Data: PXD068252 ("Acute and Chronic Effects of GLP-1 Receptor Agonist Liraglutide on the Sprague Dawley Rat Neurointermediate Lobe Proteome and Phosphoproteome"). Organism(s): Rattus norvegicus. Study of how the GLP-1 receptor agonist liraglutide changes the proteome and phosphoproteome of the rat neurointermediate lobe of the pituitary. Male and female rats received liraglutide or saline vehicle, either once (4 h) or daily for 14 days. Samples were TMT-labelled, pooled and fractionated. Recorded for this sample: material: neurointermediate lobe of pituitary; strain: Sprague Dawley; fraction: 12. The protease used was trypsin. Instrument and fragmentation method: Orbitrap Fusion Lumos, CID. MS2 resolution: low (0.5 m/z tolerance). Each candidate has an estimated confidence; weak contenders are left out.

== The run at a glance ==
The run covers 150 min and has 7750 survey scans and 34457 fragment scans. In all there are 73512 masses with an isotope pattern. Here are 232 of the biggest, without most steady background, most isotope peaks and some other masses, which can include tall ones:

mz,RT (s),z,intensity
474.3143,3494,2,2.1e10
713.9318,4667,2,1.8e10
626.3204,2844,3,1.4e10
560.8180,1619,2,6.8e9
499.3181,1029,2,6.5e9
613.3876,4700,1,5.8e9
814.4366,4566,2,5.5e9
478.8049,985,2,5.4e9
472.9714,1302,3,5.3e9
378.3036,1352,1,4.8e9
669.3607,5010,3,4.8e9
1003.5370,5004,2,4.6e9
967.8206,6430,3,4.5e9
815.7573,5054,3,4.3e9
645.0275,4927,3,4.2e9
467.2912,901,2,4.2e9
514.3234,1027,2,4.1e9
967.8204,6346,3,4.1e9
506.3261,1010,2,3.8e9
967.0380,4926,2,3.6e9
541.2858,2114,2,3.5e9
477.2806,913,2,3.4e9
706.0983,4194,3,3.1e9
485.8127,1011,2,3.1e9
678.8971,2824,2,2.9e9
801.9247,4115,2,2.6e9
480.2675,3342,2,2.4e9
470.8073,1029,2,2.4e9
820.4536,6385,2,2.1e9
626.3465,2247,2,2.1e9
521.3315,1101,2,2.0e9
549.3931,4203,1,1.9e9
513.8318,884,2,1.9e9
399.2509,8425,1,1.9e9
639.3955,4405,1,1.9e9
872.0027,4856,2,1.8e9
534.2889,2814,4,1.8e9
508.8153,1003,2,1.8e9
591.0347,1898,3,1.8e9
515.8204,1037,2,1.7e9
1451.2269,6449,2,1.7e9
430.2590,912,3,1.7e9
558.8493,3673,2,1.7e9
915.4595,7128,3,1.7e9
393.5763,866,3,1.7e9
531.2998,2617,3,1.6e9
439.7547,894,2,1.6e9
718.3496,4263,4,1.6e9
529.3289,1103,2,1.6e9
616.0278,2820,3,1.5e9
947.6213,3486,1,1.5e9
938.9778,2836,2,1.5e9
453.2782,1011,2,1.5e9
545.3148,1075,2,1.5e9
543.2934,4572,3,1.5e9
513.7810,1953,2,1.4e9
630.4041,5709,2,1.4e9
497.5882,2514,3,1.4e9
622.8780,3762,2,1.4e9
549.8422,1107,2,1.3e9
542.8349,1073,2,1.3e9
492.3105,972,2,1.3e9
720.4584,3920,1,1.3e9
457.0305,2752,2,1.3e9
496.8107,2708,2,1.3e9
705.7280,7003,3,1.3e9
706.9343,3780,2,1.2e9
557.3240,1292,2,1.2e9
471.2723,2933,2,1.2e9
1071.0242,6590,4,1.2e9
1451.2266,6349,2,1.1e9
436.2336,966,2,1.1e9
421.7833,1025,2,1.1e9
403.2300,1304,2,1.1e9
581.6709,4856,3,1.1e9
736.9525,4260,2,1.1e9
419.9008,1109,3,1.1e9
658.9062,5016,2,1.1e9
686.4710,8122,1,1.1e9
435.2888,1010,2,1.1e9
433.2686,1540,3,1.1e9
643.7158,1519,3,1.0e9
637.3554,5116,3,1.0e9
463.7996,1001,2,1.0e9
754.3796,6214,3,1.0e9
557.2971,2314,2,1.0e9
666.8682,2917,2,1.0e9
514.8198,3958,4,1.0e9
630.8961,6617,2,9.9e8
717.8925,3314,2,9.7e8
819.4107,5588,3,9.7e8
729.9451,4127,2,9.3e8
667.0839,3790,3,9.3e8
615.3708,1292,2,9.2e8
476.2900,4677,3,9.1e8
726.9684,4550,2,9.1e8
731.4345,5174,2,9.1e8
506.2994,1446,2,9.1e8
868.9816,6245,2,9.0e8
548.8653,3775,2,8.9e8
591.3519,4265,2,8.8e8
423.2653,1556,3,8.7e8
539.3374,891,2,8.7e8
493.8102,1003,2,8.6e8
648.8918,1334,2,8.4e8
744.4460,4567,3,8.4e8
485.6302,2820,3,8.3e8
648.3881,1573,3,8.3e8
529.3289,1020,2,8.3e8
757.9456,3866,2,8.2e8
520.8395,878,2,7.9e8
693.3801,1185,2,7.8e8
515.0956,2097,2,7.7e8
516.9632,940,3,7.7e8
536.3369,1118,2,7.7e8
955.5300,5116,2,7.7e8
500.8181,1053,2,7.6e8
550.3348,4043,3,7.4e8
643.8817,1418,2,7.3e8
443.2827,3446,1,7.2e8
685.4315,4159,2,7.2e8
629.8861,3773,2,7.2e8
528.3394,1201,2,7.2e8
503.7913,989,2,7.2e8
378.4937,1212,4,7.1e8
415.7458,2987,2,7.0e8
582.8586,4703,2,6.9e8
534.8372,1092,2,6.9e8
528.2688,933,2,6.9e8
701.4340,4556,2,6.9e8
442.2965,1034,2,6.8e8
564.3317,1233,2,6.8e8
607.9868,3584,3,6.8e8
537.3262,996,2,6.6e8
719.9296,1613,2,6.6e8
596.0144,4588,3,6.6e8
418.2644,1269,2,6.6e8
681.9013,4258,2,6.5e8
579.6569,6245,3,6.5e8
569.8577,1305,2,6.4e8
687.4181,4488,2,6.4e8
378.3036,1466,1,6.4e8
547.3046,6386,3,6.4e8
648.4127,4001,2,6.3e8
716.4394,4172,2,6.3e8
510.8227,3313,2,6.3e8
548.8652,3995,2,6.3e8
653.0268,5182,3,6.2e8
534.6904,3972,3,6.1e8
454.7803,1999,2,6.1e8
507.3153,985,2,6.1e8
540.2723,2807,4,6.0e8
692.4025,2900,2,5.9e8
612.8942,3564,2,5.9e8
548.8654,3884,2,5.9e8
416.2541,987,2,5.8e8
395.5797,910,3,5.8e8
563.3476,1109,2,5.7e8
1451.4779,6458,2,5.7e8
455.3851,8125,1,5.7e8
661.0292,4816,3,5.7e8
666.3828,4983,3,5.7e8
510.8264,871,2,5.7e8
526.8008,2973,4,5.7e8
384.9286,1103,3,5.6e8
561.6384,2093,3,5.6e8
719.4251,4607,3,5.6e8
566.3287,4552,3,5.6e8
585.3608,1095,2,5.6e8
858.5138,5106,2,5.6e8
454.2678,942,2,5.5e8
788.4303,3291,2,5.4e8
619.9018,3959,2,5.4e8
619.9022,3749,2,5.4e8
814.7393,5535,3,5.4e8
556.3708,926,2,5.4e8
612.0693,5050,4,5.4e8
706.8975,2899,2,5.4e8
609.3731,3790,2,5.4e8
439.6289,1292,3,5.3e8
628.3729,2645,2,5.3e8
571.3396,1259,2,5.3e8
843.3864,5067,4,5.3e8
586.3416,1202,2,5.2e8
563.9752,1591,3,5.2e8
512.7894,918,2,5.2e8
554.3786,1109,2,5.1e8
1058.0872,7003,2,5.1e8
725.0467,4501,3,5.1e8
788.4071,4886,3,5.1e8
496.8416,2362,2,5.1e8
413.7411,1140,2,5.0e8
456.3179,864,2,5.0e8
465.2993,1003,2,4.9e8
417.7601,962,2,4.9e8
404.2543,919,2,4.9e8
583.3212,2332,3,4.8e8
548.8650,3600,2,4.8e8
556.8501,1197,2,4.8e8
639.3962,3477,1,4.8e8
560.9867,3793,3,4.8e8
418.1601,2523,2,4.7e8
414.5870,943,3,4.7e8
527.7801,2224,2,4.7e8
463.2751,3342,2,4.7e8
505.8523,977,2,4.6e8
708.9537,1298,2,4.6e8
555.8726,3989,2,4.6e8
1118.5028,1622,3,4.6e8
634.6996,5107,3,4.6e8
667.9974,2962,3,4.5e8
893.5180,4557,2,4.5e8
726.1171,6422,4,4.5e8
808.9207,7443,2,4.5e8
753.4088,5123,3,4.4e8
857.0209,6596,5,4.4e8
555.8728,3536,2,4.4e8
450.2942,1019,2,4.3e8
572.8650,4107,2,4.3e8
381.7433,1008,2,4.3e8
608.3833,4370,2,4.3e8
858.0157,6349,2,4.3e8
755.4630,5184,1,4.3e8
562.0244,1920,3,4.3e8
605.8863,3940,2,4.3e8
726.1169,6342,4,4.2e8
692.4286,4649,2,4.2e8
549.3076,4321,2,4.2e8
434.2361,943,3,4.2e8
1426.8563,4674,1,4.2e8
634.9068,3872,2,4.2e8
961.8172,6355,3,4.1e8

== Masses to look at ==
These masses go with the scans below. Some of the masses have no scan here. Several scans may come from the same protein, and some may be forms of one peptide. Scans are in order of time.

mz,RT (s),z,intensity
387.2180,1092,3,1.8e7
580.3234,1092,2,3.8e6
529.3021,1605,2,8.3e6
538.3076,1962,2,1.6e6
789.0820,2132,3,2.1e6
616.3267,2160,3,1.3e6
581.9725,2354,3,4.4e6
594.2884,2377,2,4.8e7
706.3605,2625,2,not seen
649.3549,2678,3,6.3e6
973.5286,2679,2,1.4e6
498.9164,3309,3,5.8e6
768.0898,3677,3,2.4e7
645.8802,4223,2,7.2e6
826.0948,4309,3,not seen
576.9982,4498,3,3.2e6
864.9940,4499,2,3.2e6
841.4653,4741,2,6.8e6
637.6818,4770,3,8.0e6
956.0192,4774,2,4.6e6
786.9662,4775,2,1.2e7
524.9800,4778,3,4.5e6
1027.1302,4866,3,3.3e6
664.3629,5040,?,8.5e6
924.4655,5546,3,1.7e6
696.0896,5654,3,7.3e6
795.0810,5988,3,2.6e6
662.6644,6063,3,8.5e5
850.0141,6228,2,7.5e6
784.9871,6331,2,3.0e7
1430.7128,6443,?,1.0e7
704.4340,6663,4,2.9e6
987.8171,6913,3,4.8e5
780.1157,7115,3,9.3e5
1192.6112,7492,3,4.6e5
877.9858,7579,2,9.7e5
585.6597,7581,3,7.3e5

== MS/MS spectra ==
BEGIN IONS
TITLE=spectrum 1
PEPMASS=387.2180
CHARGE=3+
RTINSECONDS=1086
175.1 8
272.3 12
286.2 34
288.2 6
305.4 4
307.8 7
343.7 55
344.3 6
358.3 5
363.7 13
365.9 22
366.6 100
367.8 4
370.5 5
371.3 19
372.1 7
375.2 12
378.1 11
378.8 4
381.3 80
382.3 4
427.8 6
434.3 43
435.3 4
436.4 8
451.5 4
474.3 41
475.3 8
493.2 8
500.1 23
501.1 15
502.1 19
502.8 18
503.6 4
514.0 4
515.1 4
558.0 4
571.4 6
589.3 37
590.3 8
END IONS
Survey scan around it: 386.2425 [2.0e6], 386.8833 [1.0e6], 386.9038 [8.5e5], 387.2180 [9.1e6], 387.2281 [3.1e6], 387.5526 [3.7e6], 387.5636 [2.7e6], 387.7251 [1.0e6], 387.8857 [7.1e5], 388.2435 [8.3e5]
Peptide call: (tmtpro)-EHDSVLR (confidence 98%)
From: Aspartate aminotransferase, cytoplasmic (Got1, P13221)
Assignments: 175.1 [y1] | 286.2 [b2 2+ or y5-H2O 2+] | 288.2 [y2] | 343.7 [b3 2+] | 363.7 [y6 2+] | 378.1 [b4-H2O 2+] | 381.3 [parent-H2O 3+] | 434.3 [b1] | 435.3 [b1 isotope] | 474.3 [y4] | 475.3 [y4 isotope] | 571.4 [b2] | 589.3 [y5] | 590.3 [y5 isotope]

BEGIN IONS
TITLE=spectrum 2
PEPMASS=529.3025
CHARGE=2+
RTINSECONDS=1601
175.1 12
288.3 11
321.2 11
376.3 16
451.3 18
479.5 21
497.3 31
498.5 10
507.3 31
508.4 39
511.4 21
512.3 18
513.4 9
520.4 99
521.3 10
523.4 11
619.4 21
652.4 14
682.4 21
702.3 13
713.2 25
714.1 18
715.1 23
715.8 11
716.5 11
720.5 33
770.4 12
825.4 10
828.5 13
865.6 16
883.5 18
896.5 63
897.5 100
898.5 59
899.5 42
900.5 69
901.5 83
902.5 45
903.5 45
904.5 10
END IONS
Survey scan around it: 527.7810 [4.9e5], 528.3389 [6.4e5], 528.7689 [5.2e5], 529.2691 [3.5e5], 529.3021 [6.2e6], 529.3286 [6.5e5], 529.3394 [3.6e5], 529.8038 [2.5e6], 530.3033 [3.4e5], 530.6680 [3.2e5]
Peptide call: (tmtpro)-AGSVTYR (confidence 95%)
From: DM1 locus, WD repeat containing (Dmwd, F1M3D2)
Assignments: 175.1 [y1] | 321.2 [y2-NH3] | 376.3 [b1] | 520.4 [parent-H2O 2+] | 619.4 [b4] | 682.4 [y6] | 702.3 [b5-H2O] | 720.5 [b5] | 865.6 [b6-H2O] | 883.5 [b6]

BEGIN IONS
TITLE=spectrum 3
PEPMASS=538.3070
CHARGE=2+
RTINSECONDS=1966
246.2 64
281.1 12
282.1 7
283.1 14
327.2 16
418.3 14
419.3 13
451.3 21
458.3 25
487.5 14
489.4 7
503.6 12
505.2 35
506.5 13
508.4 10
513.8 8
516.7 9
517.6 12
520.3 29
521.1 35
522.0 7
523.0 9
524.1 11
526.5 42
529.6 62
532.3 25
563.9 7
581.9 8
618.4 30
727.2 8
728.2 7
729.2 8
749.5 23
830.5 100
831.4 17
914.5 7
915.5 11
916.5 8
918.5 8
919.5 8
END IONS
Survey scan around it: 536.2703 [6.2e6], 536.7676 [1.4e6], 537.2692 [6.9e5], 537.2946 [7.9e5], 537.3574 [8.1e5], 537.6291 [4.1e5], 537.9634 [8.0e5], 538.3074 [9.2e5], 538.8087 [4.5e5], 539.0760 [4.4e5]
Peptide call: (tmtpro)-IAEPDAR (confidence 80%)
From: Cysteine-rich motor neuron 1 protein (Crim1, D4AEK3), if the peptide is right
Assignments: 246.2 [y2] | 418.3 [b1] | 458.3 [y4] | 489.4 [b2] | 529.6 [parent-H2O 2+] | 618.4 [b3] | 830.5 [b5] | 831.4 [b5 isotope]

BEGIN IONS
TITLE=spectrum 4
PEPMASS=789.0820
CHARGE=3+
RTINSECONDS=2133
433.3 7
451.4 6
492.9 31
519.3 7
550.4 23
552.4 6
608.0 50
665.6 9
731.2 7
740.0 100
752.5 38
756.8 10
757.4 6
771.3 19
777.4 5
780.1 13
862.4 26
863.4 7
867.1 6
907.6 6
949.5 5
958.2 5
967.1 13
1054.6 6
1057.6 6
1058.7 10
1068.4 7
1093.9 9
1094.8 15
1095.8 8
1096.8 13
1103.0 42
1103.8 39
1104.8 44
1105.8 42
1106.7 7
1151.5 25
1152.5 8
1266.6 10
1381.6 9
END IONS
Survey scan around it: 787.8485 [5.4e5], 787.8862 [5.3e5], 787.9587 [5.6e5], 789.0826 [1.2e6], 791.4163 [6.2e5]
Peptide call: (tmtpro)-QAENDSSN(deam)DDK(tmtpro)TK(tmtpro) (confidence 98%)
From: Arsenite-resistance protein 2 (Srrt, A0A8I6AM26)
Assignments: 451.4 [y1] | 492.9 [y3 2+] | 550.4 [y4 2+] | 552.4 [y2] | 608.0 [y5 2+] | 665.6 [y6 2+] | 752.5 [y8 2+] | 862.4 [b5] | 863.4 [b5 isotope] | 867.1 [y10 2+] | 907.6 [b11 2+] | 949.5 [b6] | 967.1 [y12 2+] | 1151.5 [b8] | 1152.5 [b8 isotope] | 1266.6 [b9] | 1381.6 [b10]

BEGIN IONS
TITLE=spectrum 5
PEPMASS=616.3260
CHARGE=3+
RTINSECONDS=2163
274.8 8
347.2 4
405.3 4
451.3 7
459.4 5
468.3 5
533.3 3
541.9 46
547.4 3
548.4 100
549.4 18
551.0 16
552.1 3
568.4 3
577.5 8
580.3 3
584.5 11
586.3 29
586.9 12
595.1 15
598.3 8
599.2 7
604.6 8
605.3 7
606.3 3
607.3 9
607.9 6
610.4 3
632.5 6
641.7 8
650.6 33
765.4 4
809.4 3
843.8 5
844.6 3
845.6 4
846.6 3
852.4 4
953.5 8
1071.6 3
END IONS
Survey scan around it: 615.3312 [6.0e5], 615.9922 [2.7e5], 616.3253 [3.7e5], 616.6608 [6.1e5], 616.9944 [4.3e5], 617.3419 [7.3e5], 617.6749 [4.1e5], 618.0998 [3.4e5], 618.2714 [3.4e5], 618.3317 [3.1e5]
Peptide call: (tmtpro)-SVNC(cam)STM(ox)AQPK(tmtpro) (confidence 99%)
From: Septin-7 (Septin7, Q9WVC0)
Assignments: 274.8 [y2 2+] | 451.3 [y1] | 468.3 [b6-H2O 2+] | 541.9 [y7 2+] | 548.4 [y2] | 549.4 [y2 isotope] | 551.0 [b7 2+] | 577.5 [b8-H2O 2+ or a3] | 586.3 [b8 2+] | 605.3 [b3] | 606.3 [b3 isotope] | 610.4 [parent-H2O 3+] | 641.7 [b9-H2O 2+] | 650.6 [b9 2+] | 765.4 [b4] | 852.4 [b5] | 953.5 [b6]

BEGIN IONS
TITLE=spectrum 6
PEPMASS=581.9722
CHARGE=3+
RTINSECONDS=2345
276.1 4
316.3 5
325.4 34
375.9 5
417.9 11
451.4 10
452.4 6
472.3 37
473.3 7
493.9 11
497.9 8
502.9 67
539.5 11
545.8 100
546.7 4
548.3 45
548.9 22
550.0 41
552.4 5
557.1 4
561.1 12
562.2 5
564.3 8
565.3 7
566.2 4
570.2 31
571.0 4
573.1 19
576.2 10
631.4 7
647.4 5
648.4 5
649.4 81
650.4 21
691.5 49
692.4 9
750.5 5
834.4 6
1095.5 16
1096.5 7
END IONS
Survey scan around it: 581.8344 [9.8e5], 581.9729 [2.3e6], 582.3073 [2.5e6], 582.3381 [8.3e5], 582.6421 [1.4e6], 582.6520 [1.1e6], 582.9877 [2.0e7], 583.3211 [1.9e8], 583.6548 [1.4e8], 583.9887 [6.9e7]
Peptide call: (tmtpro)-GSAGPC(cam)C(cam)TPTK(tmtpro) (confidence 99%)
From: Growth/differentiation factor 8 (Mstn, O35312) (or a close relative)
Assignments: 325.4 [y3 2+] | 375.9 [y4 2+] | 417.9 [b6 2+] | 451.4 [y1] | 497.9 [b7 2+] | 539.5 [b8-H2O 2+] | 548.3 [b8 2+] | 552.4 [y2] | 576.2 [parent-H2O 3+] | 631.4 [y3-H2O] | 647.4 [b10 2+] | 649.4 [y3] | 650.4 [y3 isotope] | 750.5 [y4] | 834.4 [b6] | 1095.5 [b8] | 1096.5 [b8 isotope]

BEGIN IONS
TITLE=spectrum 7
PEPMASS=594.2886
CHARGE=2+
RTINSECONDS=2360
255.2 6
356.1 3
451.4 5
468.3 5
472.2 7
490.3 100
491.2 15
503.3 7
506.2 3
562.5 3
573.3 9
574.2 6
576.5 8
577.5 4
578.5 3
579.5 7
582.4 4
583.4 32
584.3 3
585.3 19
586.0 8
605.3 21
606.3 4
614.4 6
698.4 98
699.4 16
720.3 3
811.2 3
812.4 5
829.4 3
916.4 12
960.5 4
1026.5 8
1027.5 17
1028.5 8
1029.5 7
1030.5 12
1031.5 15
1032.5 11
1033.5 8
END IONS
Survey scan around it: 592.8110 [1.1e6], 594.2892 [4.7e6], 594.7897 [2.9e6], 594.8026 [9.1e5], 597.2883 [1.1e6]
Peptide call: (tmtpro)-YDDMSPR (confidence 99%)
From: Heterogeneous nuclear ribonucleoprotein K (Hnrnpk, P61980)
Assignments: 255.2 [y2-NH3] | 468.3 [b1] | 472.2 [y4-H2O] | 490.3 [y4] | 491.2 [y4 isotope] | 583.4 [b2] | 584.3 [b2 isotope] | 585.3 [parent-H2O 2+] | 605.3 [y5] | 606.3 [y5 isotope] | 698.4 [b3] | 699.4 [b3 isotope] | 720.3 [y6] | 812.4 [b4-NH3] | 829.4 [b4] | 916.4 [b5]

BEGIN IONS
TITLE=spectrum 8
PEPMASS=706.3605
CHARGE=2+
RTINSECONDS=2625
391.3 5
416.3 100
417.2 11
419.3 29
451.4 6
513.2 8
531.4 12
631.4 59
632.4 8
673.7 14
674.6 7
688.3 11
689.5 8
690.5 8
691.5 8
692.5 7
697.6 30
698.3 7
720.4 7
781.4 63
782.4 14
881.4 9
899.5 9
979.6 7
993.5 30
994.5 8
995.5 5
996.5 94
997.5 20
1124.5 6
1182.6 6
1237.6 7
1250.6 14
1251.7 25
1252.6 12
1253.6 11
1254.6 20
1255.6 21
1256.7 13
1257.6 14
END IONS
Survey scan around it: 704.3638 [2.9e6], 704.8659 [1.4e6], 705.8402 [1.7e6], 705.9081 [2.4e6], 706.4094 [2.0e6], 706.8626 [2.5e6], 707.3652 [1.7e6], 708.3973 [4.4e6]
Peptide call: (tmtpro)-NPDSYN(deam)GAIR (confidence 99%)
From: NudC domain containing 3 (Nudcd3, A0A8I6A4I4)
Assignments: 391.3 [a1] | 416.3 [y4] | 417.2 [y4 isotope] | 419.3 [b1] | 531.4 [y5] | 631.4 [b3] | 632.4 [b3 isotope] | 697.6 [parent-H2O 2+] | 781.4 [y7] | 782.4 [y7 isotope] | 881.4 [b5] | 993.5 [y9] | 994.5 [y9 isotope] | 996.5 [b6] | 997.5 [b6 isotope] | 1124.5 [b8] | 1237.6 [b9]

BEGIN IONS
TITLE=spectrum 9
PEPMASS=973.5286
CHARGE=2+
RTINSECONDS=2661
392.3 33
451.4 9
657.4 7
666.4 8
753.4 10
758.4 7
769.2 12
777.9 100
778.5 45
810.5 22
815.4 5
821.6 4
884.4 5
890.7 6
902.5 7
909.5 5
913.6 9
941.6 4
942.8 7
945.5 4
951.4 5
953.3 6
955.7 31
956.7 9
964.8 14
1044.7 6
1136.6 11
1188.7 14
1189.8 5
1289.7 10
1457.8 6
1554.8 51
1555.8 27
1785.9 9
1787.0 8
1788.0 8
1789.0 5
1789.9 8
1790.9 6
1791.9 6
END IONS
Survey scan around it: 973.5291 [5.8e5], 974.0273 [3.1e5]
Peptide call: (tmtpro)-SPPATGSAYGSSQK(tmtpro) (confidence 99%)
From: Thyroid hormone receptor-associated protein 3 (Thrap3, Q5M7V8)
Assignments: 392.3 [b1] | 451.4 [y1] | 657.4 [b4] | 666.4 [y3] | 753.4 [y4] | 758.4 [b5] | 769.2 [y13-H2O 2+] | 777.9 [y13 2+] | 810.5 [y5] | 815.4 [b6] | 884.4 [b7-H2O] | 902.5 [b7] | 945.5 [a8] | 964.8 [parent-H2O 2+] | 1044.7 [y7] | 1136.6 [b9] | 1188.7 [y9] | 1189.8 [y9 isotope] | 1289.7 [y10] | 1457.8 [y12] | 1554.8 [y13] | 1555.8 [y13 isotope]

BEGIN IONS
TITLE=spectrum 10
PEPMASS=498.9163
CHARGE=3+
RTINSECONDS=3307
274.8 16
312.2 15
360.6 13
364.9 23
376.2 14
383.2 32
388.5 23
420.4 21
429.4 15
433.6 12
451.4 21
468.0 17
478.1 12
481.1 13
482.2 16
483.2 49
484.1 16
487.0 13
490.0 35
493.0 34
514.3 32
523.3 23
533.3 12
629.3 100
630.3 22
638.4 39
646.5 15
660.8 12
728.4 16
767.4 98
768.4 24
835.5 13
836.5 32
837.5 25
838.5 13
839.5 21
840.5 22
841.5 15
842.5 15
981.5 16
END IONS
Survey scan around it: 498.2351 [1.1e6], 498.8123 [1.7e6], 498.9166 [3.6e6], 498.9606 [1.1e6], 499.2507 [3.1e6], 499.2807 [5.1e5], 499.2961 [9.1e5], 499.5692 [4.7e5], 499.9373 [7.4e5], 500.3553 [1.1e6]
Peptide call: (tmtpro)-AFDEVDMAHR (confidence 99%)
From: ADP-ribosylhydrolase ARH3 (Adprs, F7FP45)
Assignments: 312.2 [y2] | 364.9 [y6 2+] | 376.2 [b1] | 383.2 [y3] | 420.4 [y7-H2O 2+] | 429.4 [y7 2+] | 433.6 [b5 2+] | 487.0 [y8 2+] | 493.0 [parent-H2O 3+] | 514.3 [y4] | 523.3 [b2] | 629.3 [y5] | 630.3 [y5 isotope] | 638.4 [b3] | 660.8 [b9 2+] | 728.4 [y6] | 767.4 [b4] | 768.4 [b4 isotope] | 981.5 [b6]

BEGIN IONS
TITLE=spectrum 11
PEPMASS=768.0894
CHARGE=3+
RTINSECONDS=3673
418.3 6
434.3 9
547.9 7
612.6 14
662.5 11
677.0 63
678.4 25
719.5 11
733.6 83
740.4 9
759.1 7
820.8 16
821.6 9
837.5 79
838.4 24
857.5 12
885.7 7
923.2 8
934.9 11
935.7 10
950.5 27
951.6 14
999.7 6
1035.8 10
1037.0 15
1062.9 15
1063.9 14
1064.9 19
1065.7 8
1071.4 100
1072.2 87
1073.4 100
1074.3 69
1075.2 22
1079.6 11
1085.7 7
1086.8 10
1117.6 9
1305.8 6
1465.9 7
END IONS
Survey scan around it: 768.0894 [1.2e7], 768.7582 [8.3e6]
Peptide call: (tmtpro)-EVEK(tmtpro)EELPGPQGPER (confidence 99%)
From: NudC domain containing 3 (Nudcd3, A0A8I6A4I4)
Assignments: 434.3 [b1] | 612.6 [b5 2+] | 662.5 [b3] | 677.0 [b6 2+] | 733.6 [b7 2+] | 740.4 [y7] | 820.8 [y12 2+] | 837.5 [y8] | 838.4 [y8 isotope] | 885.7 [y13 2+] | 923.2 [b11 2+] | 934.9 [y14 2+] | 950.5 [y9] | 1064.9 [b14 2+] | 1079.6 [y10] | 1465.9 [b7]

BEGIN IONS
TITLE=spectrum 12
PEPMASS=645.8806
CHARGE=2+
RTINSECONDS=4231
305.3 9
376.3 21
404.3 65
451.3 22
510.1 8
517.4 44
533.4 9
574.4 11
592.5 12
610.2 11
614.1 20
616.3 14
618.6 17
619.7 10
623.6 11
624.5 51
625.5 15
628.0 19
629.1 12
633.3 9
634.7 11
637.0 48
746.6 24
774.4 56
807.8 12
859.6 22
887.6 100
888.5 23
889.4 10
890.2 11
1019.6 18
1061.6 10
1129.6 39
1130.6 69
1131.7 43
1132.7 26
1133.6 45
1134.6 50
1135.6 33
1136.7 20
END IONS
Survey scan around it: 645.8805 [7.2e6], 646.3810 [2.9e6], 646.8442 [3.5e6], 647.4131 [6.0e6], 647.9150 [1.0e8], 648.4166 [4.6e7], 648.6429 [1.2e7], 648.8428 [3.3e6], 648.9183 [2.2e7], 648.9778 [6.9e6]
Peptide call: (tmtpro)-VLGTALC(cam)PR (confidence 99%)
From: DM1 locus, WD repeat containing (Dmwd, F1M3D2)
Assignments: 376.3 [a1] | 404.3 [b1] | 517.4 [b2] | 574.4 [b3] | 616.3 [y5] | 637.0 [parent-H2O 2+] | 746.6 [b5] | 774.4 [y7] | 859.6 [b6] | 887.6 [y8] | 888.5 [y8 isotope] | 1019.6 [b7]

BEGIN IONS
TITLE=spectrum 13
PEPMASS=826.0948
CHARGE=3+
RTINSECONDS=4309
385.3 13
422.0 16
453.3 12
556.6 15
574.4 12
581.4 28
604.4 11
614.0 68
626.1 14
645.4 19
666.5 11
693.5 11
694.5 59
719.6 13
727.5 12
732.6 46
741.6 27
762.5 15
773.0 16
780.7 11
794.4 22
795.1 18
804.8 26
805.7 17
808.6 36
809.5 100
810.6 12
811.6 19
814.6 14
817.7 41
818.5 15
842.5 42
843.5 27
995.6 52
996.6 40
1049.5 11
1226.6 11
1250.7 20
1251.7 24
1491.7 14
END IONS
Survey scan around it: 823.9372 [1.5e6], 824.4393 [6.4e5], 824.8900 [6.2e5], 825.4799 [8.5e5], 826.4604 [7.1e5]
Peptide call: (tmtpro)-TLHADPGDDPGTPSPSPEIIR (confidence 90%)
From: Gem-interacting protein (Gmip, D3ZA46)
Assignments: 422.0 [b5 2+] | 556.6 [b8 2+] | 614.0 [b9 2+] | 626.1 [y12 2+] | 727.5 [b4] | 732.6 [b12-H2O 2+ or y14-NH3 2+] | 741.6 [b12 2+] | 794.4 [y7-NH3] | 811.6 [y7] | 817.7 [y16 2+] | 842.5 [b5] | 843.5 [b5 isotope] | 995.6 [y9] | 1226.6 [b9] | 1250.7 [y12]

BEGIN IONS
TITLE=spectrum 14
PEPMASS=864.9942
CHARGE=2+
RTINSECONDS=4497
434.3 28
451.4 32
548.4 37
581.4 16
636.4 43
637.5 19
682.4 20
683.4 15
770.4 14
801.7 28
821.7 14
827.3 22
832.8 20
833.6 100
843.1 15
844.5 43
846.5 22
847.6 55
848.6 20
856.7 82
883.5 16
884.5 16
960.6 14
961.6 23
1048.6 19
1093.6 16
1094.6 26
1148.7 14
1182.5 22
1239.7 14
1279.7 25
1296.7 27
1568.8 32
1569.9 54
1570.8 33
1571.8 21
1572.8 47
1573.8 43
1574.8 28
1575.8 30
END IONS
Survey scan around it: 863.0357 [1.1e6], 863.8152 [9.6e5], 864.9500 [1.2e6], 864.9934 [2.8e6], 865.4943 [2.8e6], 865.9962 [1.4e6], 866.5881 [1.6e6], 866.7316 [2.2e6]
Peptide call: (tmtpro)-EFTSGGPLGQK(tmtpro) (confidence 99%)
From: Platelet-activating factor acetylhydrolase IB subunit alpha (Pafah1b1, P63004)
Assignments: 434.3 [b1] | 451.4 [y1] | 581.4 [b2] | 636.4 [y3] | 637.5 [y3 isotope] | 682.4 [b3] | 846.5 [y5] | 883.5 [b6] | 960.6 [y7] | 1093.6 [b8] | 1148.7 [y9]

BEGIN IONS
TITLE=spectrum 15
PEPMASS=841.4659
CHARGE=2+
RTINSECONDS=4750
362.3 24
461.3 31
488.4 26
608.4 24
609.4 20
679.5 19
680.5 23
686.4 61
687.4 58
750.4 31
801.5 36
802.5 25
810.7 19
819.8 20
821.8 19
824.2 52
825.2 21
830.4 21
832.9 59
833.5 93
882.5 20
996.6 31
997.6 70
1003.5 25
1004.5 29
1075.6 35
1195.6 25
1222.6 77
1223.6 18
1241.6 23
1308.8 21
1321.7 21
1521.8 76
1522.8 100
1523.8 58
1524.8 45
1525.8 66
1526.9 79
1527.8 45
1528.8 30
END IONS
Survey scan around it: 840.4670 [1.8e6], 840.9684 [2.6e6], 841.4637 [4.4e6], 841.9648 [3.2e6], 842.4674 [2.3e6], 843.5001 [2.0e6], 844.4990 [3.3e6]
Peptide call: (tmtpro)-GVFAGNSQELSIR (confidence 90%)
From: Amine oxidase (Ppox, D3ZVN7)
Assignments: 362.3 [b1] | 461.3 [b2] | 488.4 [y4] | 608.4 [b3] | 679.5 [b4] | 832.9 [parent-H2O 2+] | 1003.5 [y9]

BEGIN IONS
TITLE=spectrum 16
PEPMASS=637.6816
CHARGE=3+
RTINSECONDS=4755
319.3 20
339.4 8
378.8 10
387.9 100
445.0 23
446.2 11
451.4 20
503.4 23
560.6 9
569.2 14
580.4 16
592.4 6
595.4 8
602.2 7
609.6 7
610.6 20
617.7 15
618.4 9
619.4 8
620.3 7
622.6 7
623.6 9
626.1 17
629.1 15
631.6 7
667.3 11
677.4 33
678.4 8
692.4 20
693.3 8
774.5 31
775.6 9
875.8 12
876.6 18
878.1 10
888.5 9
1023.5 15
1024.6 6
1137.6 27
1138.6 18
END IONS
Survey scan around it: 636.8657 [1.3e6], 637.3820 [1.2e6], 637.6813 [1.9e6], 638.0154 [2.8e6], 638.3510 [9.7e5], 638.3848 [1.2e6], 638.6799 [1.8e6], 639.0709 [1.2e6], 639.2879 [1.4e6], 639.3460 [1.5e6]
Peptide call: (tmtpro)-C(cam)LNPSFNPPEK(tmtpro) (confidence 99%)
From: Follistatin-related protein 1 (Fstl1, Q62632)
Assignments: 339.4 [y3 2+] | 387.9 [y4 2+] | 445.0 [y5 2+] | 451.4 [y1] | 503.4 [b6-H2O 2+] | 569.2 [b7 2+] | 580.4 [y2] | 610.6 [y8 2+] | 631.6 [parent-H2O 3+] | 667.3 [y9 2+] | 677.4 [y3] | 678.4 [y3 isotope] | 692.4 [b3] | 693.3 [b3 isotope] | 774.5 [y4] | 775.6 [y4 isotope] | 876.6 [b5] | 888.5 [y5] | 1023.5 [b6] | 1024.6 [b6 isotope] | 1137.6 [b7] | 1138.6 [b7 isotope]

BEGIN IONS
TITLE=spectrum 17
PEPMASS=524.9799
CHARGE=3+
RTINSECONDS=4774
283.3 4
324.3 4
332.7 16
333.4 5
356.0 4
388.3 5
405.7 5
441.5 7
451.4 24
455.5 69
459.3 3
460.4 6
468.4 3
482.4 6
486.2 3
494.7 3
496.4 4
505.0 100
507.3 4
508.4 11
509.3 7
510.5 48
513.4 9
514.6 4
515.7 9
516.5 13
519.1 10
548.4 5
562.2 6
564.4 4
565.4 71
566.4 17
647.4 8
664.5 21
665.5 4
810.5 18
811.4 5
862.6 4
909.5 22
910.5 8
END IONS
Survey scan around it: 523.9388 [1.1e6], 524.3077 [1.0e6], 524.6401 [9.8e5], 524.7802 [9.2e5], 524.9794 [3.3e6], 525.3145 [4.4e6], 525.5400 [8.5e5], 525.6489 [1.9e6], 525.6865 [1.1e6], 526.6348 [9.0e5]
Peptide call: (tmtpro)-YLDNVVNK(tmtpro) (confidence 99%)
From: TBC1 domain family member 9B (Tbc1d9b, F1LRL4)
Assignments: 283.3 [y2 2+] | 332.7 [y3 2+] | 405.7 [b4 2+] | 451.4 [y1] | 455.5 [b5 2+] | 468.4 [b1] | 505.0 [b6 2+] | 519.1 [parent-H2O 3+] | 548.4 [y2-NH3] | 565.4 [y2] | 566.4 [y2 isotope] | 647.4 [y3-NH3] | 664.5 [y3] | 665.5 [y3 isotope] | 810.5 [b4] | 811.4 [b4 isotope] | 909.5 [b5] | 910.5 [b5 isotope]

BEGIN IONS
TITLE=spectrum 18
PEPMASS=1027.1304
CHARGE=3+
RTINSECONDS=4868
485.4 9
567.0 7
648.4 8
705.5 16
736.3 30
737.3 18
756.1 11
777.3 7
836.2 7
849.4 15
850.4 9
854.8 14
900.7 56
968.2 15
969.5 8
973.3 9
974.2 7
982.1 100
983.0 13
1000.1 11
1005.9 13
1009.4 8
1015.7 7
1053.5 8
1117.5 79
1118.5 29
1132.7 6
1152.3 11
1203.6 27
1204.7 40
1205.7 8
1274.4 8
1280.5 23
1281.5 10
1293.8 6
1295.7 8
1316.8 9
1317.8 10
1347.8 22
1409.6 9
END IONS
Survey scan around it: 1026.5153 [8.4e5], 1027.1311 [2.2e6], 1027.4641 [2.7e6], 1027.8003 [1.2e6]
Peptide call: (tmtpro)-IVHSLDYYNTC(cam)EYPNEDEM(ox)PNR (confidence 99%)
From: Arsenite-resistance protein 2 (Srrt, A0A8I6AM26)
Assignments: 485.4 [b6 2+] | 567.0 [b7 2+] | 648.4 [b8 2+] | 705.5 [y11 2+ or b9 2+] | 756.1 [b10 2+] | 777.3 [y6] | 900.7 [b12 2+] | 969.5 [b6] | 982.1 [b13 2+] | 1117.5 [y9] | 1118.5 [y9 isotope] | 1132.7 [b7] | 1152.3 [b16 2+] | 1204.7 [y19-H2O 2+] | 1274.4 [b18 2+] | 1280.5 [y10] | 1281.5 [y10 isotope] | 1295.7 [b8] | 1347.8 [b19 2+] | 1409.6 [y11]

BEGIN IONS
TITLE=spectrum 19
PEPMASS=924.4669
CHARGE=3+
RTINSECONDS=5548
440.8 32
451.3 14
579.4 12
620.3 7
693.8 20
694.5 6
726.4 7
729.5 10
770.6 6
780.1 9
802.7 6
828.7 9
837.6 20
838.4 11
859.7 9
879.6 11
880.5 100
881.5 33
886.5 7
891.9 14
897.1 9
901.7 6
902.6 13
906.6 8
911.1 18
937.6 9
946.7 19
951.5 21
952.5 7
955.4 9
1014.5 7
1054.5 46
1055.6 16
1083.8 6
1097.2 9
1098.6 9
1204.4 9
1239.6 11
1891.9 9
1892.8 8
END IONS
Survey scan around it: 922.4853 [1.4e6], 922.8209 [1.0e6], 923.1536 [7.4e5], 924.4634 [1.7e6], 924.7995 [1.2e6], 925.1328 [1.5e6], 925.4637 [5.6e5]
Peptide call: (tmtpro)-YAAC(cam)NAVGQM(ox)ATDFAPGFQK(tmtpro) (confidence 99%)
From: Importin 5 (Ipo5, A0ABK0LAL4)
Assignments: 440.8 [y5 2+] | 451.3 [y1] | 579.4 [y2] | 620.3 [b9 2+] | 693.8 [b10 2+ or y10 2+] | 726.4 [y3] | 729.5 [b11 2+] | 780.1 [b12 2+] | 837.6 [b13 2+] | 859.7 [y13 2+] | 880.5 [y5] | 881.5 [y5 isotope] | 911.1 [b14 2+] | 937.6 [b15-H2O 2+] | 946.7 [b15 2+] | 951.5 [y6] | 952.5 [y6 isotope] | 955.4 [b6] | 1014.5 [b17-H2O 2+] | 1054.5 [b7] | 1055.6 [b7 isotope] | 1097.2 [b18 2+] | 1098.6 [y7] | 1239.6 [b9] | 1891.9 [b15] | 1892.8 [b15 isotope]

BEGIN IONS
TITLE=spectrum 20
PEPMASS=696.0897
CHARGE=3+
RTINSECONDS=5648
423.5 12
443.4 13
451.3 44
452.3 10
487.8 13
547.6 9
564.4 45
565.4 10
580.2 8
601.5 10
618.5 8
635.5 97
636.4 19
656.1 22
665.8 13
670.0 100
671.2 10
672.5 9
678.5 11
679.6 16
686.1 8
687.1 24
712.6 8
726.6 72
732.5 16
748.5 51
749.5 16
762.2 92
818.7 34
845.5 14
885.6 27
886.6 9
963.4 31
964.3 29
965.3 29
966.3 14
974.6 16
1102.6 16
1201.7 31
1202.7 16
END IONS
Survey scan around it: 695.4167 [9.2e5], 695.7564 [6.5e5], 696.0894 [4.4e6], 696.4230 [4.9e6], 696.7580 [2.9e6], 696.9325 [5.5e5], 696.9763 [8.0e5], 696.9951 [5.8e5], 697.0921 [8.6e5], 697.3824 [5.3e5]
Peptide call: (tmtpro)-LEANLEQVHLALK(tmtpro) (confidence 99%)
From: Dysferlin (Dysf, A0A0G2K7B6)
Assignments: 423.5 [b5 2+] | 443.4 [y5 2+] | 451.3 [y1] | 452.3 [y1 isotope] | 487.8 [b6 2+] | 564.4 [y2] | 565.4 [y2 isotope] | 601.5 [b8 2+] | 635.5 [y3] | 636.4 [y3 isotope] | 670.0 [b9 2+] | 726.6 [b10 2+] | 732.5 [b4] | 748.5 [y4] | 749.5 [y4 isotope] | 762.2 [b11 2+] | 818.7 [b12 2+] | 845.5 [b5] | 885.6 [y5] | 886.6 [y5 isotope] | 974.6 [b6] | 1102.6 [b7] | 1201.7 [b8] | 1202.7 [b8 isotope]

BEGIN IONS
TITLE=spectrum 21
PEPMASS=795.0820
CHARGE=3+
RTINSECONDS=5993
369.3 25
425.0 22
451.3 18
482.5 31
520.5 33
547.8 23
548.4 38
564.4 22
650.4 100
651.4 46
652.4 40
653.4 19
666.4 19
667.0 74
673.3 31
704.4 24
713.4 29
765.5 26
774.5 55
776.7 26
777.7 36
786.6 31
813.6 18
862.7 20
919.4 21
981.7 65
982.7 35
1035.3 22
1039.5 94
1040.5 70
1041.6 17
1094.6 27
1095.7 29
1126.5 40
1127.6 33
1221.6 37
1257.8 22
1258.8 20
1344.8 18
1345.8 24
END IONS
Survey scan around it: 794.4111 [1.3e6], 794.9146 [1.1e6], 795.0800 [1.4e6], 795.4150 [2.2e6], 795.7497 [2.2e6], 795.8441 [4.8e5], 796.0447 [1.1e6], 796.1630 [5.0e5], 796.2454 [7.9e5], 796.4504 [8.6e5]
Peptide call: (tmtpro)-SLFLTDLYSPEYPGPSHR (confidence 90%)
From: Septin-7 (Septin7, Q9WVC0)
Assignments: 520.5 [y9 2+] | 547.8 [b7 2+] | 650.4 [y6] | 651.4 [y6 isotope] | 673.3 [b9 2+] | 765.5 [b4] | 813.6 [y7] | 981.7 [b6] | 982.7 [b6 isotope] | 1039.5 [y9] | 1040.5 [y9 isotope] | 1094.6 [b7] | 1126.5 [y10] | 1127.6 [y10 isotope] | 1257.8 [b8] | 1258.8 [b8 isotope] | 1344.8 [b9]

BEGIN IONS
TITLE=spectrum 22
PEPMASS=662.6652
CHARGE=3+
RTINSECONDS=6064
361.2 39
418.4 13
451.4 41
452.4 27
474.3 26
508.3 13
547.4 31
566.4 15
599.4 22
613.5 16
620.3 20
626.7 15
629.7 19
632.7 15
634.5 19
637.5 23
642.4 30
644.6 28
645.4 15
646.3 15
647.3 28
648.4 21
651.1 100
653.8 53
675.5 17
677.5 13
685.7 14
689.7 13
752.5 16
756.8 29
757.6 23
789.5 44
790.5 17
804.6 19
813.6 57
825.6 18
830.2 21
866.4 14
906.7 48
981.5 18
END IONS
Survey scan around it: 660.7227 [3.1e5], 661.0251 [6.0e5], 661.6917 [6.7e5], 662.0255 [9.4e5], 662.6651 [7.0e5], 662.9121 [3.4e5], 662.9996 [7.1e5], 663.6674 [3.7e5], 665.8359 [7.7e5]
Peptide call: (tmtpro)-IELESEDNDYLWR (confidence 99%)
From: Isoform 3 of Electrogenic sodium bicarbonate cotransporter 1 (Slc4a4, Q9JI66-3) (or a close relative)
Assignments: 361.2 [y2] | 418.4 [b1] | 474.3 [y3] | 547.4 [b2] | 599.4 [y9 2+] | 620.3 [y4-NH3] | 637.5 [y4] | 675.5 [b9 2+] | 752.5 [y5] | 756.8 [b10 2+] | 789.5 [b4] | 790.5 [b4 isotope] | 804.6 [b11-H2O 2+] | 813.6 [b11 2+] | 866.4 [y6] | 906.7 [b12 2+] | 981.5 [y7]

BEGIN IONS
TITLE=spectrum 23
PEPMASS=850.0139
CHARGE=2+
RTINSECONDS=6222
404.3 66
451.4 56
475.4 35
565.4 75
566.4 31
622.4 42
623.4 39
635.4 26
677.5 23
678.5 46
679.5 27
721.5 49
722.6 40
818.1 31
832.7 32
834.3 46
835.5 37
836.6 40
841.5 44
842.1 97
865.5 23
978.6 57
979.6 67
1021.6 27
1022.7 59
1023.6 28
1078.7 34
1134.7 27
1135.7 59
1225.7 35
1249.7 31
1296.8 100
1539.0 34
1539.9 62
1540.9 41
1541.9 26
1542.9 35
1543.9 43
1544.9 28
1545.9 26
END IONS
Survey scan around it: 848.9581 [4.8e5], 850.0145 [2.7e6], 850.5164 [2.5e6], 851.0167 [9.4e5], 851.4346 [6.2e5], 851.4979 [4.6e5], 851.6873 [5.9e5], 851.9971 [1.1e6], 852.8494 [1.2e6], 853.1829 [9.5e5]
Peptide call: (tmtpro)-VAFVNWINK(tmtpro) (confidence 99%)
From: Plastin 1 (Pls1, A0A0G2QC04)
Assignments: 404.3 [b1] | 451.4 [y1] | 475.4 [b2] | 565.4 [y2] | 566.4 [y2 isotope] | 622.4 [b3] | 678.5 [y3] | 679.5 [y3 isotope] | 721.5 [b4] | 978.6 [y5] | 1021.6 [b6] | 1134.7 [b7]

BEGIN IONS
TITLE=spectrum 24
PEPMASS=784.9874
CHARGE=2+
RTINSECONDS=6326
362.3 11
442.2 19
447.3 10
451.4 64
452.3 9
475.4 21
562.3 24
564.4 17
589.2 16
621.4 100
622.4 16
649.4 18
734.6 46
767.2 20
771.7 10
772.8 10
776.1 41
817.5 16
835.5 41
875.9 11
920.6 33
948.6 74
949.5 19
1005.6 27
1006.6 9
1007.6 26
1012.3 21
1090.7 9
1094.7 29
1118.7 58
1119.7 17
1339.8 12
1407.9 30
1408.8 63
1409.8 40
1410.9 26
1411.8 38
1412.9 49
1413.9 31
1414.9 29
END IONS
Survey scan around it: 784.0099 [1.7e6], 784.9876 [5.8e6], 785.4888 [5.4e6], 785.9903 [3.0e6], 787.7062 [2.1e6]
Peptide call: (tmtpro)-GLSSWLGLK(tmtpro) (confidence 99%)
From: Synapse-associated protein 1 (Syap1, A6K2N4)
Assignments: 362.3 [b1] | 447.3 [a2] | 451.4 [y1] | 452.3 [y1 isotope] | 475.4 [b2] | 562.3 [b3] | 564.4 [y2] | 621.4 [y3] | 622.4 [y3 isotope] | 649.4 [b4] | 734.6 [y4] | 776.1 [parent-H2O 2+] | 817.5 [b5-H2O] | 835.5 [b5] | 920.6 [y5] | 948.6 [b6] | 949.5 [b6 isotope] | 1005.6 [b7] | 1006.6 [b7 isotope] | 1007.6 [y6] | 1090.7 [a8] | 1094.7 [y7] | 1118.7 [b8] | 1119.7 [b8 isotope]

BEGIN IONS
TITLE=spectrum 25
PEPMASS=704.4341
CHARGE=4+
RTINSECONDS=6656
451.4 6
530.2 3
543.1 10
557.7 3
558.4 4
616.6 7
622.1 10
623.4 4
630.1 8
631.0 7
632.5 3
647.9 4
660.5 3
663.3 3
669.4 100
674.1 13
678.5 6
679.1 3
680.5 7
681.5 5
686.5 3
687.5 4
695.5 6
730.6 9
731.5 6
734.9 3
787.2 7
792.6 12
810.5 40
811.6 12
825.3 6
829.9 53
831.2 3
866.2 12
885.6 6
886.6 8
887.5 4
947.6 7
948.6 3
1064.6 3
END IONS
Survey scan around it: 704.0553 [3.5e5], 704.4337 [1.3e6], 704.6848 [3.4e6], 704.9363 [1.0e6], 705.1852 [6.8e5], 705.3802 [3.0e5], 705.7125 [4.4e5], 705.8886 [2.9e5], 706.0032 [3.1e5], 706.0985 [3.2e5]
Peptide call: (tmtpro)-LLTPAFHFDILK(tmtpro)PYVK(tmtpro) (confidence 99%)
From: Cytochrome P450 4F5 (Cyp4f5, P51870)
Assignments: 451.4 [y1] | 543.1 [b7 2+] | 616.6 [b8 2+] | 622.1 [y5 2+] | 632.5 [b3] | 669.4 [b12 3+] | 674.1 [b9 2+] | 730.6 [b10 2+] | 787.2 [b11 2+] | 792.6 [y8 2+] | 810.5 [y4] | 811.6 [y4 isotope] | 866.2 [y9 2+] | 947.6 [b6] | 948.6 [b6 isotope]

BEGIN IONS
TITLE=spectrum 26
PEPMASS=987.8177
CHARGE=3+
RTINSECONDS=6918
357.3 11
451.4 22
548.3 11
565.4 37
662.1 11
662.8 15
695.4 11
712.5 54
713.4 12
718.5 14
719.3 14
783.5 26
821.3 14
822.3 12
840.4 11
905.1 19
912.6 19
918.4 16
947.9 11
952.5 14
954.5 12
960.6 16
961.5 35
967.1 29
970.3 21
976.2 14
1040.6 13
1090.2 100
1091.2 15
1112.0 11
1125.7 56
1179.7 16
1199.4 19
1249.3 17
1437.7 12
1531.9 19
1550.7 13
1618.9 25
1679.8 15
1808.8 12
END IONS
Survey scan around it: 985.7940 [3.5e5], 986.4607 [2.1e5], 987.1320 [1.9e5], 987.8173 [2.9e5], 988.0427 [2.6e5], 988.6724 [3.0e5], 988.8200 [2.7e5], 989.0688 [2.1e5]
Peptide call: (ac)-M(ox)ENSTTTISREELEELQEAFNK(tmtpro) (confidence 99%)
From: Plastin 1 (Pls1, A0A0G2QC04)
Assignments: 451.4 [y1] | 548.3 [y2-NH3] | 565.4 [y2] | 695.4 [y3-NH3] | 712.5 [y3] | 713.4 [y3 isotope] | 783.5 [y4] | 840.4 [b14 2+] | 905.1 [b15 2+] | 912.6 [y5] | 918.4 [b8-H2O] | 952.5 [b16-H2O 2+] | 961.5 [b16 2+] | 970.3 [y13 2+] | 1040.6 [y6] | 1090.2 [b18 2+] | 1125.7 [b19 2+] | 1179.7 [b10] | 1199.4 [b20 2+] | 1437.7 [b12] | 1550.7 [b13] | 1679.8 [b14] | 1808.8 [b15]

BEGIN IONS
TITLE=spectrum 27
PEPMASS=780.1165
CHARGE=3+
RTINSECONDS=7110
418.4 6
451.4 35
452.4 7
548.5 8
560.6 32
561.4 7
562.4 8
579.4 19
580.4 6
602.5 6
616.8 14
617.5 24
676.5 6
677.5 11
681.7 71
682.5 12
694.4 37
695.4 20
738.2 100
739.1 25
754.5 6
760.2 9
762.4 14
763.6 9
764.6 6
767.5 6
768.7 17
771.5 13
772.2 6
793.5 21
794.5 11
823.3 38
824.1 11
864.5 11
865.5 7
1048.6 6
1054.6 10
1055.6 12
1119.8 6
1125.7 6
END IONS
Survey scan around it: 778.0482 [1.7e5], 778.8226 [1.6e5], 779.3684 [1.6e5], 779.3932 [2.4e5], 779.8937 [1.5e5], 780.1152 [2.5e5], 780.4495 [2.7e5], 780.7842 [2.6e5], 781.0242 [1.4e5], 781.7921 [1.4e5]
Peptide call: (tmtpro)-LQTC(cam)LQALELAVDQK(tmtpro) (confidence 99%)
From: FYVE and coiled-coil domain-containing protein 1 (Fyco1, D3Z9D2)
Assignments: 418.4 [b1] | 451.4 [y1] | 452.4 [y1 isotope] | 560.6 [b7 2+] | 562.4 [y2-NH3] | 579.4 [y2] | 580.4 [y2 isotope] | 616.8 [b8 2+] | 676.5 [y3-H2O] | 677.5 [y3-NH3] | 681.7 [b9 2+] | 694.4 [y3] | 695.4 [y3 isotope] | 738.2 [b10 2+] | 793.5 [y4] | 794.5 [y4 isotope] | 823.3 [b12 2+] | 864.5 [y5] | 865.5 [y5 isotope] | 1048.6 [b6] | 1119.8 [b7]

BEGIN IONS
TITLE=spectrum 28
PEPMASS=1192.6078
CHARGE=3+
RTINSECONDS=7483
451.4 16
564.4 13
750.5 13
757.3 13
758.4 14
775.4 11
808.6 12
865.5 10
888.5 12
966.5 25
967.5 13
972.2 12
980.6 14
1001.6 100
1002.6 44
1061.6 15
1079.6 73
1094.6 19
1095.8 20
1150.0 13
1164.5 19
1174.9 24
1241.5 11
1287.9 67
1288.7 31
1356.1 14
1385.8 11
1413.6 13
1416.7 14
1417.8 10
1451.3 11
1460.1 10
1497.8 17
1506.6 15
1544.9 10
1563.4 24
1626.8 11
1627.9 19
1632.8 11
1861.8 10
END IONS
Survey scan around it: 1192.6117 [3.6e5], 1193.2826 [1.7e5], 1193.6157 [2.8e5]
Peptide call: (tmtpro)-HFADLLPGFLQ(deam)AVNDSC(cam)YQNDDSVLK(tmtpro) (confidence 80%)
From: Importin 5 (Ipo5, A0ABK0LAL4), if the peptide is right
Assignments: 451.4 [y1] | 564.4 [y2] | 750.5 [y4] | 758.4 [b4-NH3] | 775.4 [b4] | 808.6 [b12 2+] | 865.5 [y5] | 888.5 [b5] | 980.6 [y6] | 1001.6 [b6] | 1002.6 [b6 isotope] | 1094.6 [y7] | 1241.5 [b19 2+] | 1287.9 [y20 2+] | 1356.1 [b21 2+] | 1385.8 [y9] | 1413.6 [b22 2+] | 1497.8 [b24-H2O 2+] | 1506.6 [b24 2+] | 1544.9 [b11] | 1563.4 [b25 2+] | 1632.8 [y11] | 1861.8 [y13]

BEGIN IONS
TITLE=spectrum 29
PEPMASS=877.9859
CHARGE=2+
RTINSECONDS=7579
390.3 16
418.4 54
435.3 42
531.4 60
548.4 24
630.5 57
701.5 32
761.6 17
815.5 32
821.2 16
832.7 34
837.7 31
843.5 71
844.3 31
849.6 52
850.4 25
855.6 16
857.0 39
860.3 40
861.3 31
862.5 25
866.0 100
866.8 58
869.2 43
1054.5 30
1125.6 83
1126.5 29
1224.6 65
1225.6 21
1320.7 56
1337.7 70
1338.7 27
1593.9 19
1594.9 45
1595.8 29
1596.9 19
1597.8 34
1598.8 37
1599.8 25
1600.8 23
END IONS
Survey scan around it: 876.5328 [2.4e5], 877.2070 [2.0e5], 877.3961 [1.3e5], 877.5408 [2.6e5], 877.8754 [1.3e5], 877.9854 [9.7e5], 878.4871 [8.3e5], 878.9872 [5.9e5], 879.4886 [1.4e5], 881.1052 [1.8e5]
Peptide call: (tmtpro)-LLVAC(cam)C(cam)LADIFR (confidence 99%)
From: Sister chromatid cohesion protein PDS5 homolog B (Pds5b, Q6TRW4) (or a close relative)
Assignments: 390.3 [a1] | 418.4 [b1] | 435.3 [y3] | 531.4 [b2] | 630.5 [b3] | 701.5 [b4] | 843.5 [b5-H2O] | 869.2 [parent-H2O 2+] | 1054.5 [y8] | 1125.6 [y9] | 1126.5 [y9 isotope] | 1224.6 [y10] | 1225.6 [y10 isotope] | 1320.7 [b9] | 1337.7 [y11] | 1338.7 [y11 isotope]

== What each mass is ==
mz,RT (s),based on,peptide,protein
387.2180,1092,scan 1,(tmtpro)-EHDSVLR,Got1
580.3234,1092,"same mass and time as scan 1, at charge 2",(tmtpro)-EHDSVLR,Got1
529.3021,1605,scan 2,(tmtpro)-AGSVTYR,Dmwd
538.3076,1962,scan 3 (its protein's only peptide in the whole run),(tmtpro)-IAEPDAR (uncertain),"Crim1, if the peptide is right (rests on one peptide)"
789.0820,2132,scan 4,(tmtpro)-QAENDSSN(deam)DDK(tmtpro)TK(tmtpro),Srrt
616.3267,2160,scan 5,(tmtpro)-SVNC(cam)STM(ox)AQPK(tmtpro),Septin7
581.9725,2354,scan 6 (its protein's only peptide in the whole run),(tmtpro)-GSAGPC(cam)C(cam)TPTK(tmtpro),Mstn (or a close relative) (rests on one peptide)
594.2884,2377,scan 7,(tmtpro)-YDDMSPR,Hnrnpk
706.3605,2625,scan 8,(tmtpro)-NPDSYN(deam)GAIR,Nudcd3
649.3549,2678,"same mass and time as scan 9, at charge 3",(tmtpro)-SPPATGSAYGSSQK(tmtpro),Thrap3
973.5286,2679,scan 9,(tmtpro)-SPPATGSAYGSSQK(tmtpro),Thrap3
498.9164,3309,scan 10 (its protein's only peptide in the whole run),(tmtpro)-AFDEVDMAHR,Adprs (rests on one peptide)
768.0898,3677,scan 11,(tmtpro)-EVEK(tmtpro)EELPGPQGPER,Nudcd3
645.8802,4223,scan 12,(tmtpro)-VLGTALC(cam)PR,Dmwd
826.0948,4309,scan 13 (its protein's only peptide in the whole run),(tmtpro)-TLHADPGDDPGTPSPSPEIIR,Gmip (rests on one peptide)
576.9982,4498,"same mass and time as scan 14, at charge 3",(tmtpro)-EFTSGGPLGQK(tmtpro),Pafah1b1
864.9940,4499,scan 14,(tmtpro)-EFTSGGPLGQK(tmtpro),Pafah1b1
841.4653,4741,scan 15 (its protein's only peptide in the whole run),(tmtpro)-GVFAGNSQELSIR,Ppox (rests on one peptide)
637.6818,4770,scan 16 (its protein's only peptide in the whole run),(tmtpro)-C(cam)LNPSFNPPEK(tmtpro),Fstl1 (rests on one peptide)
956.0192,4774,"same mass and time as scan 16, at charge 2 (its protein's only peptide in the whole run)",(tmtpro)-C(cam)LNPSFNPPEK(tmtpro),Fstl1 (rests on one peptide)
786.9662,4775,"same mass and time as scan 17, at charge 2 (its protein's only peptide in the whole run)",(tmtpro)-YLDNVVNK(tmtpro),Tbc1d9b (rests on one peptide)
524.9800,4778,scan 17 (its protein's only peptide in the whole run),(tmtpro)-YLDNVVNK(tmtpro),Tbc1d9b (rests on one peptide)
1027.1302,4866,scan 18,(tmtpro)-IVHSLDYYNTC(cam)EYPNEDEM(ox)PNR,Srrt
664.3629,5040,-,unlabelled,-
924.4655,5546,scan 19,(tmtpro)-YAAC(cam)NAVGQM(ox)ATDFAPGFQK(tmtpro),Ipo5
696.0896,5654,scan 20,(tmtpro)-LEANLEQVHLALK(tmtpro),Dysf
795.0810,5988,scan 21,(tmtpro)-SLFLTDLYSPEYPGPSHR,Septin7
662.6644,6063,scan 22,(tmtpro)-IELESEDNDYLWR,Slc4a4 (or a close relative)
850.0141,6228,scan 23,(tmtpro)-VAFVNWINK(tmtpro),Pls1
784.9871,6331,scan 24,(tmtpro)-GLSSWLGLK(tmtpro),Syap1
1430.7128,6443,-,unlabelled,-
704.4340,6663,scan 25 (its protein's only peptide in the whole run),(tmtpro)-LLTPAFHFDILK(tmtpro)PYVK(tmtpro),Cyp4f5 (rests on one peptide)
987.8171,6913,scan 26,(ac)-M(ox)ENSTTTISREELEELQEAFNK(tmtpro),Pls1
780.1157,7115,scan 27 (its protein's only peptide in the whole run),(tmtpro)-LQTC(cam)LQALELAVDQK(tmtpro),Fyco1 (rests on one peptide)
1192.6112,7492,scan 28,(tmtpro)-HFADLLPGFLQ(deam)AVNDSC(cam)YQNDDSVLK(tmtpro) (uncertain),"Ipo5, if the peptide is right"
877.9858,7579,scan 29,(tmtpro)-LLVAC(cam)C(cam)LADIFR,Pds5b (or a close relative)
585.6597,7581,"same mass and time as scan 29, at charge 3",(tmtpro)-LLVAC(cam)C(cam)LADIFR,Pds5b (or a close relative)

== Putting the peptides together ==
- Scans 2 and 12: 2 peptides of DM1 locus, WD repeat containing (Dmwd, F1M3D2). These scans cover residues 416-422 and 569-577 of its 678 residues.
- Scans 4 and 18: 2 peptides of Arsenite-resistance protein 2 (Srrt, A0A8I6AM26). These scans cover residues 314-326 and 617-638 of its 874 residues.
- Scans 5 and 21: 2 peptides of Septin-7 (Septin7, Q9WVC0). These scans cover residues 14-24 and 68-85 of its 436 residues.
- Scans 8 and 11: 2 peptides of NudC domain containing 3 (Nudcd3, A0A8I6A4I4). These scans cover residues 128-142 and 180-189 of its 363 residues.
- Scans 23 and 26: 2 peptides of Plastin 1 (Pls1, A0A0G2QC04). These scans cover residues 1-22 and 126-134 of its 637 residues.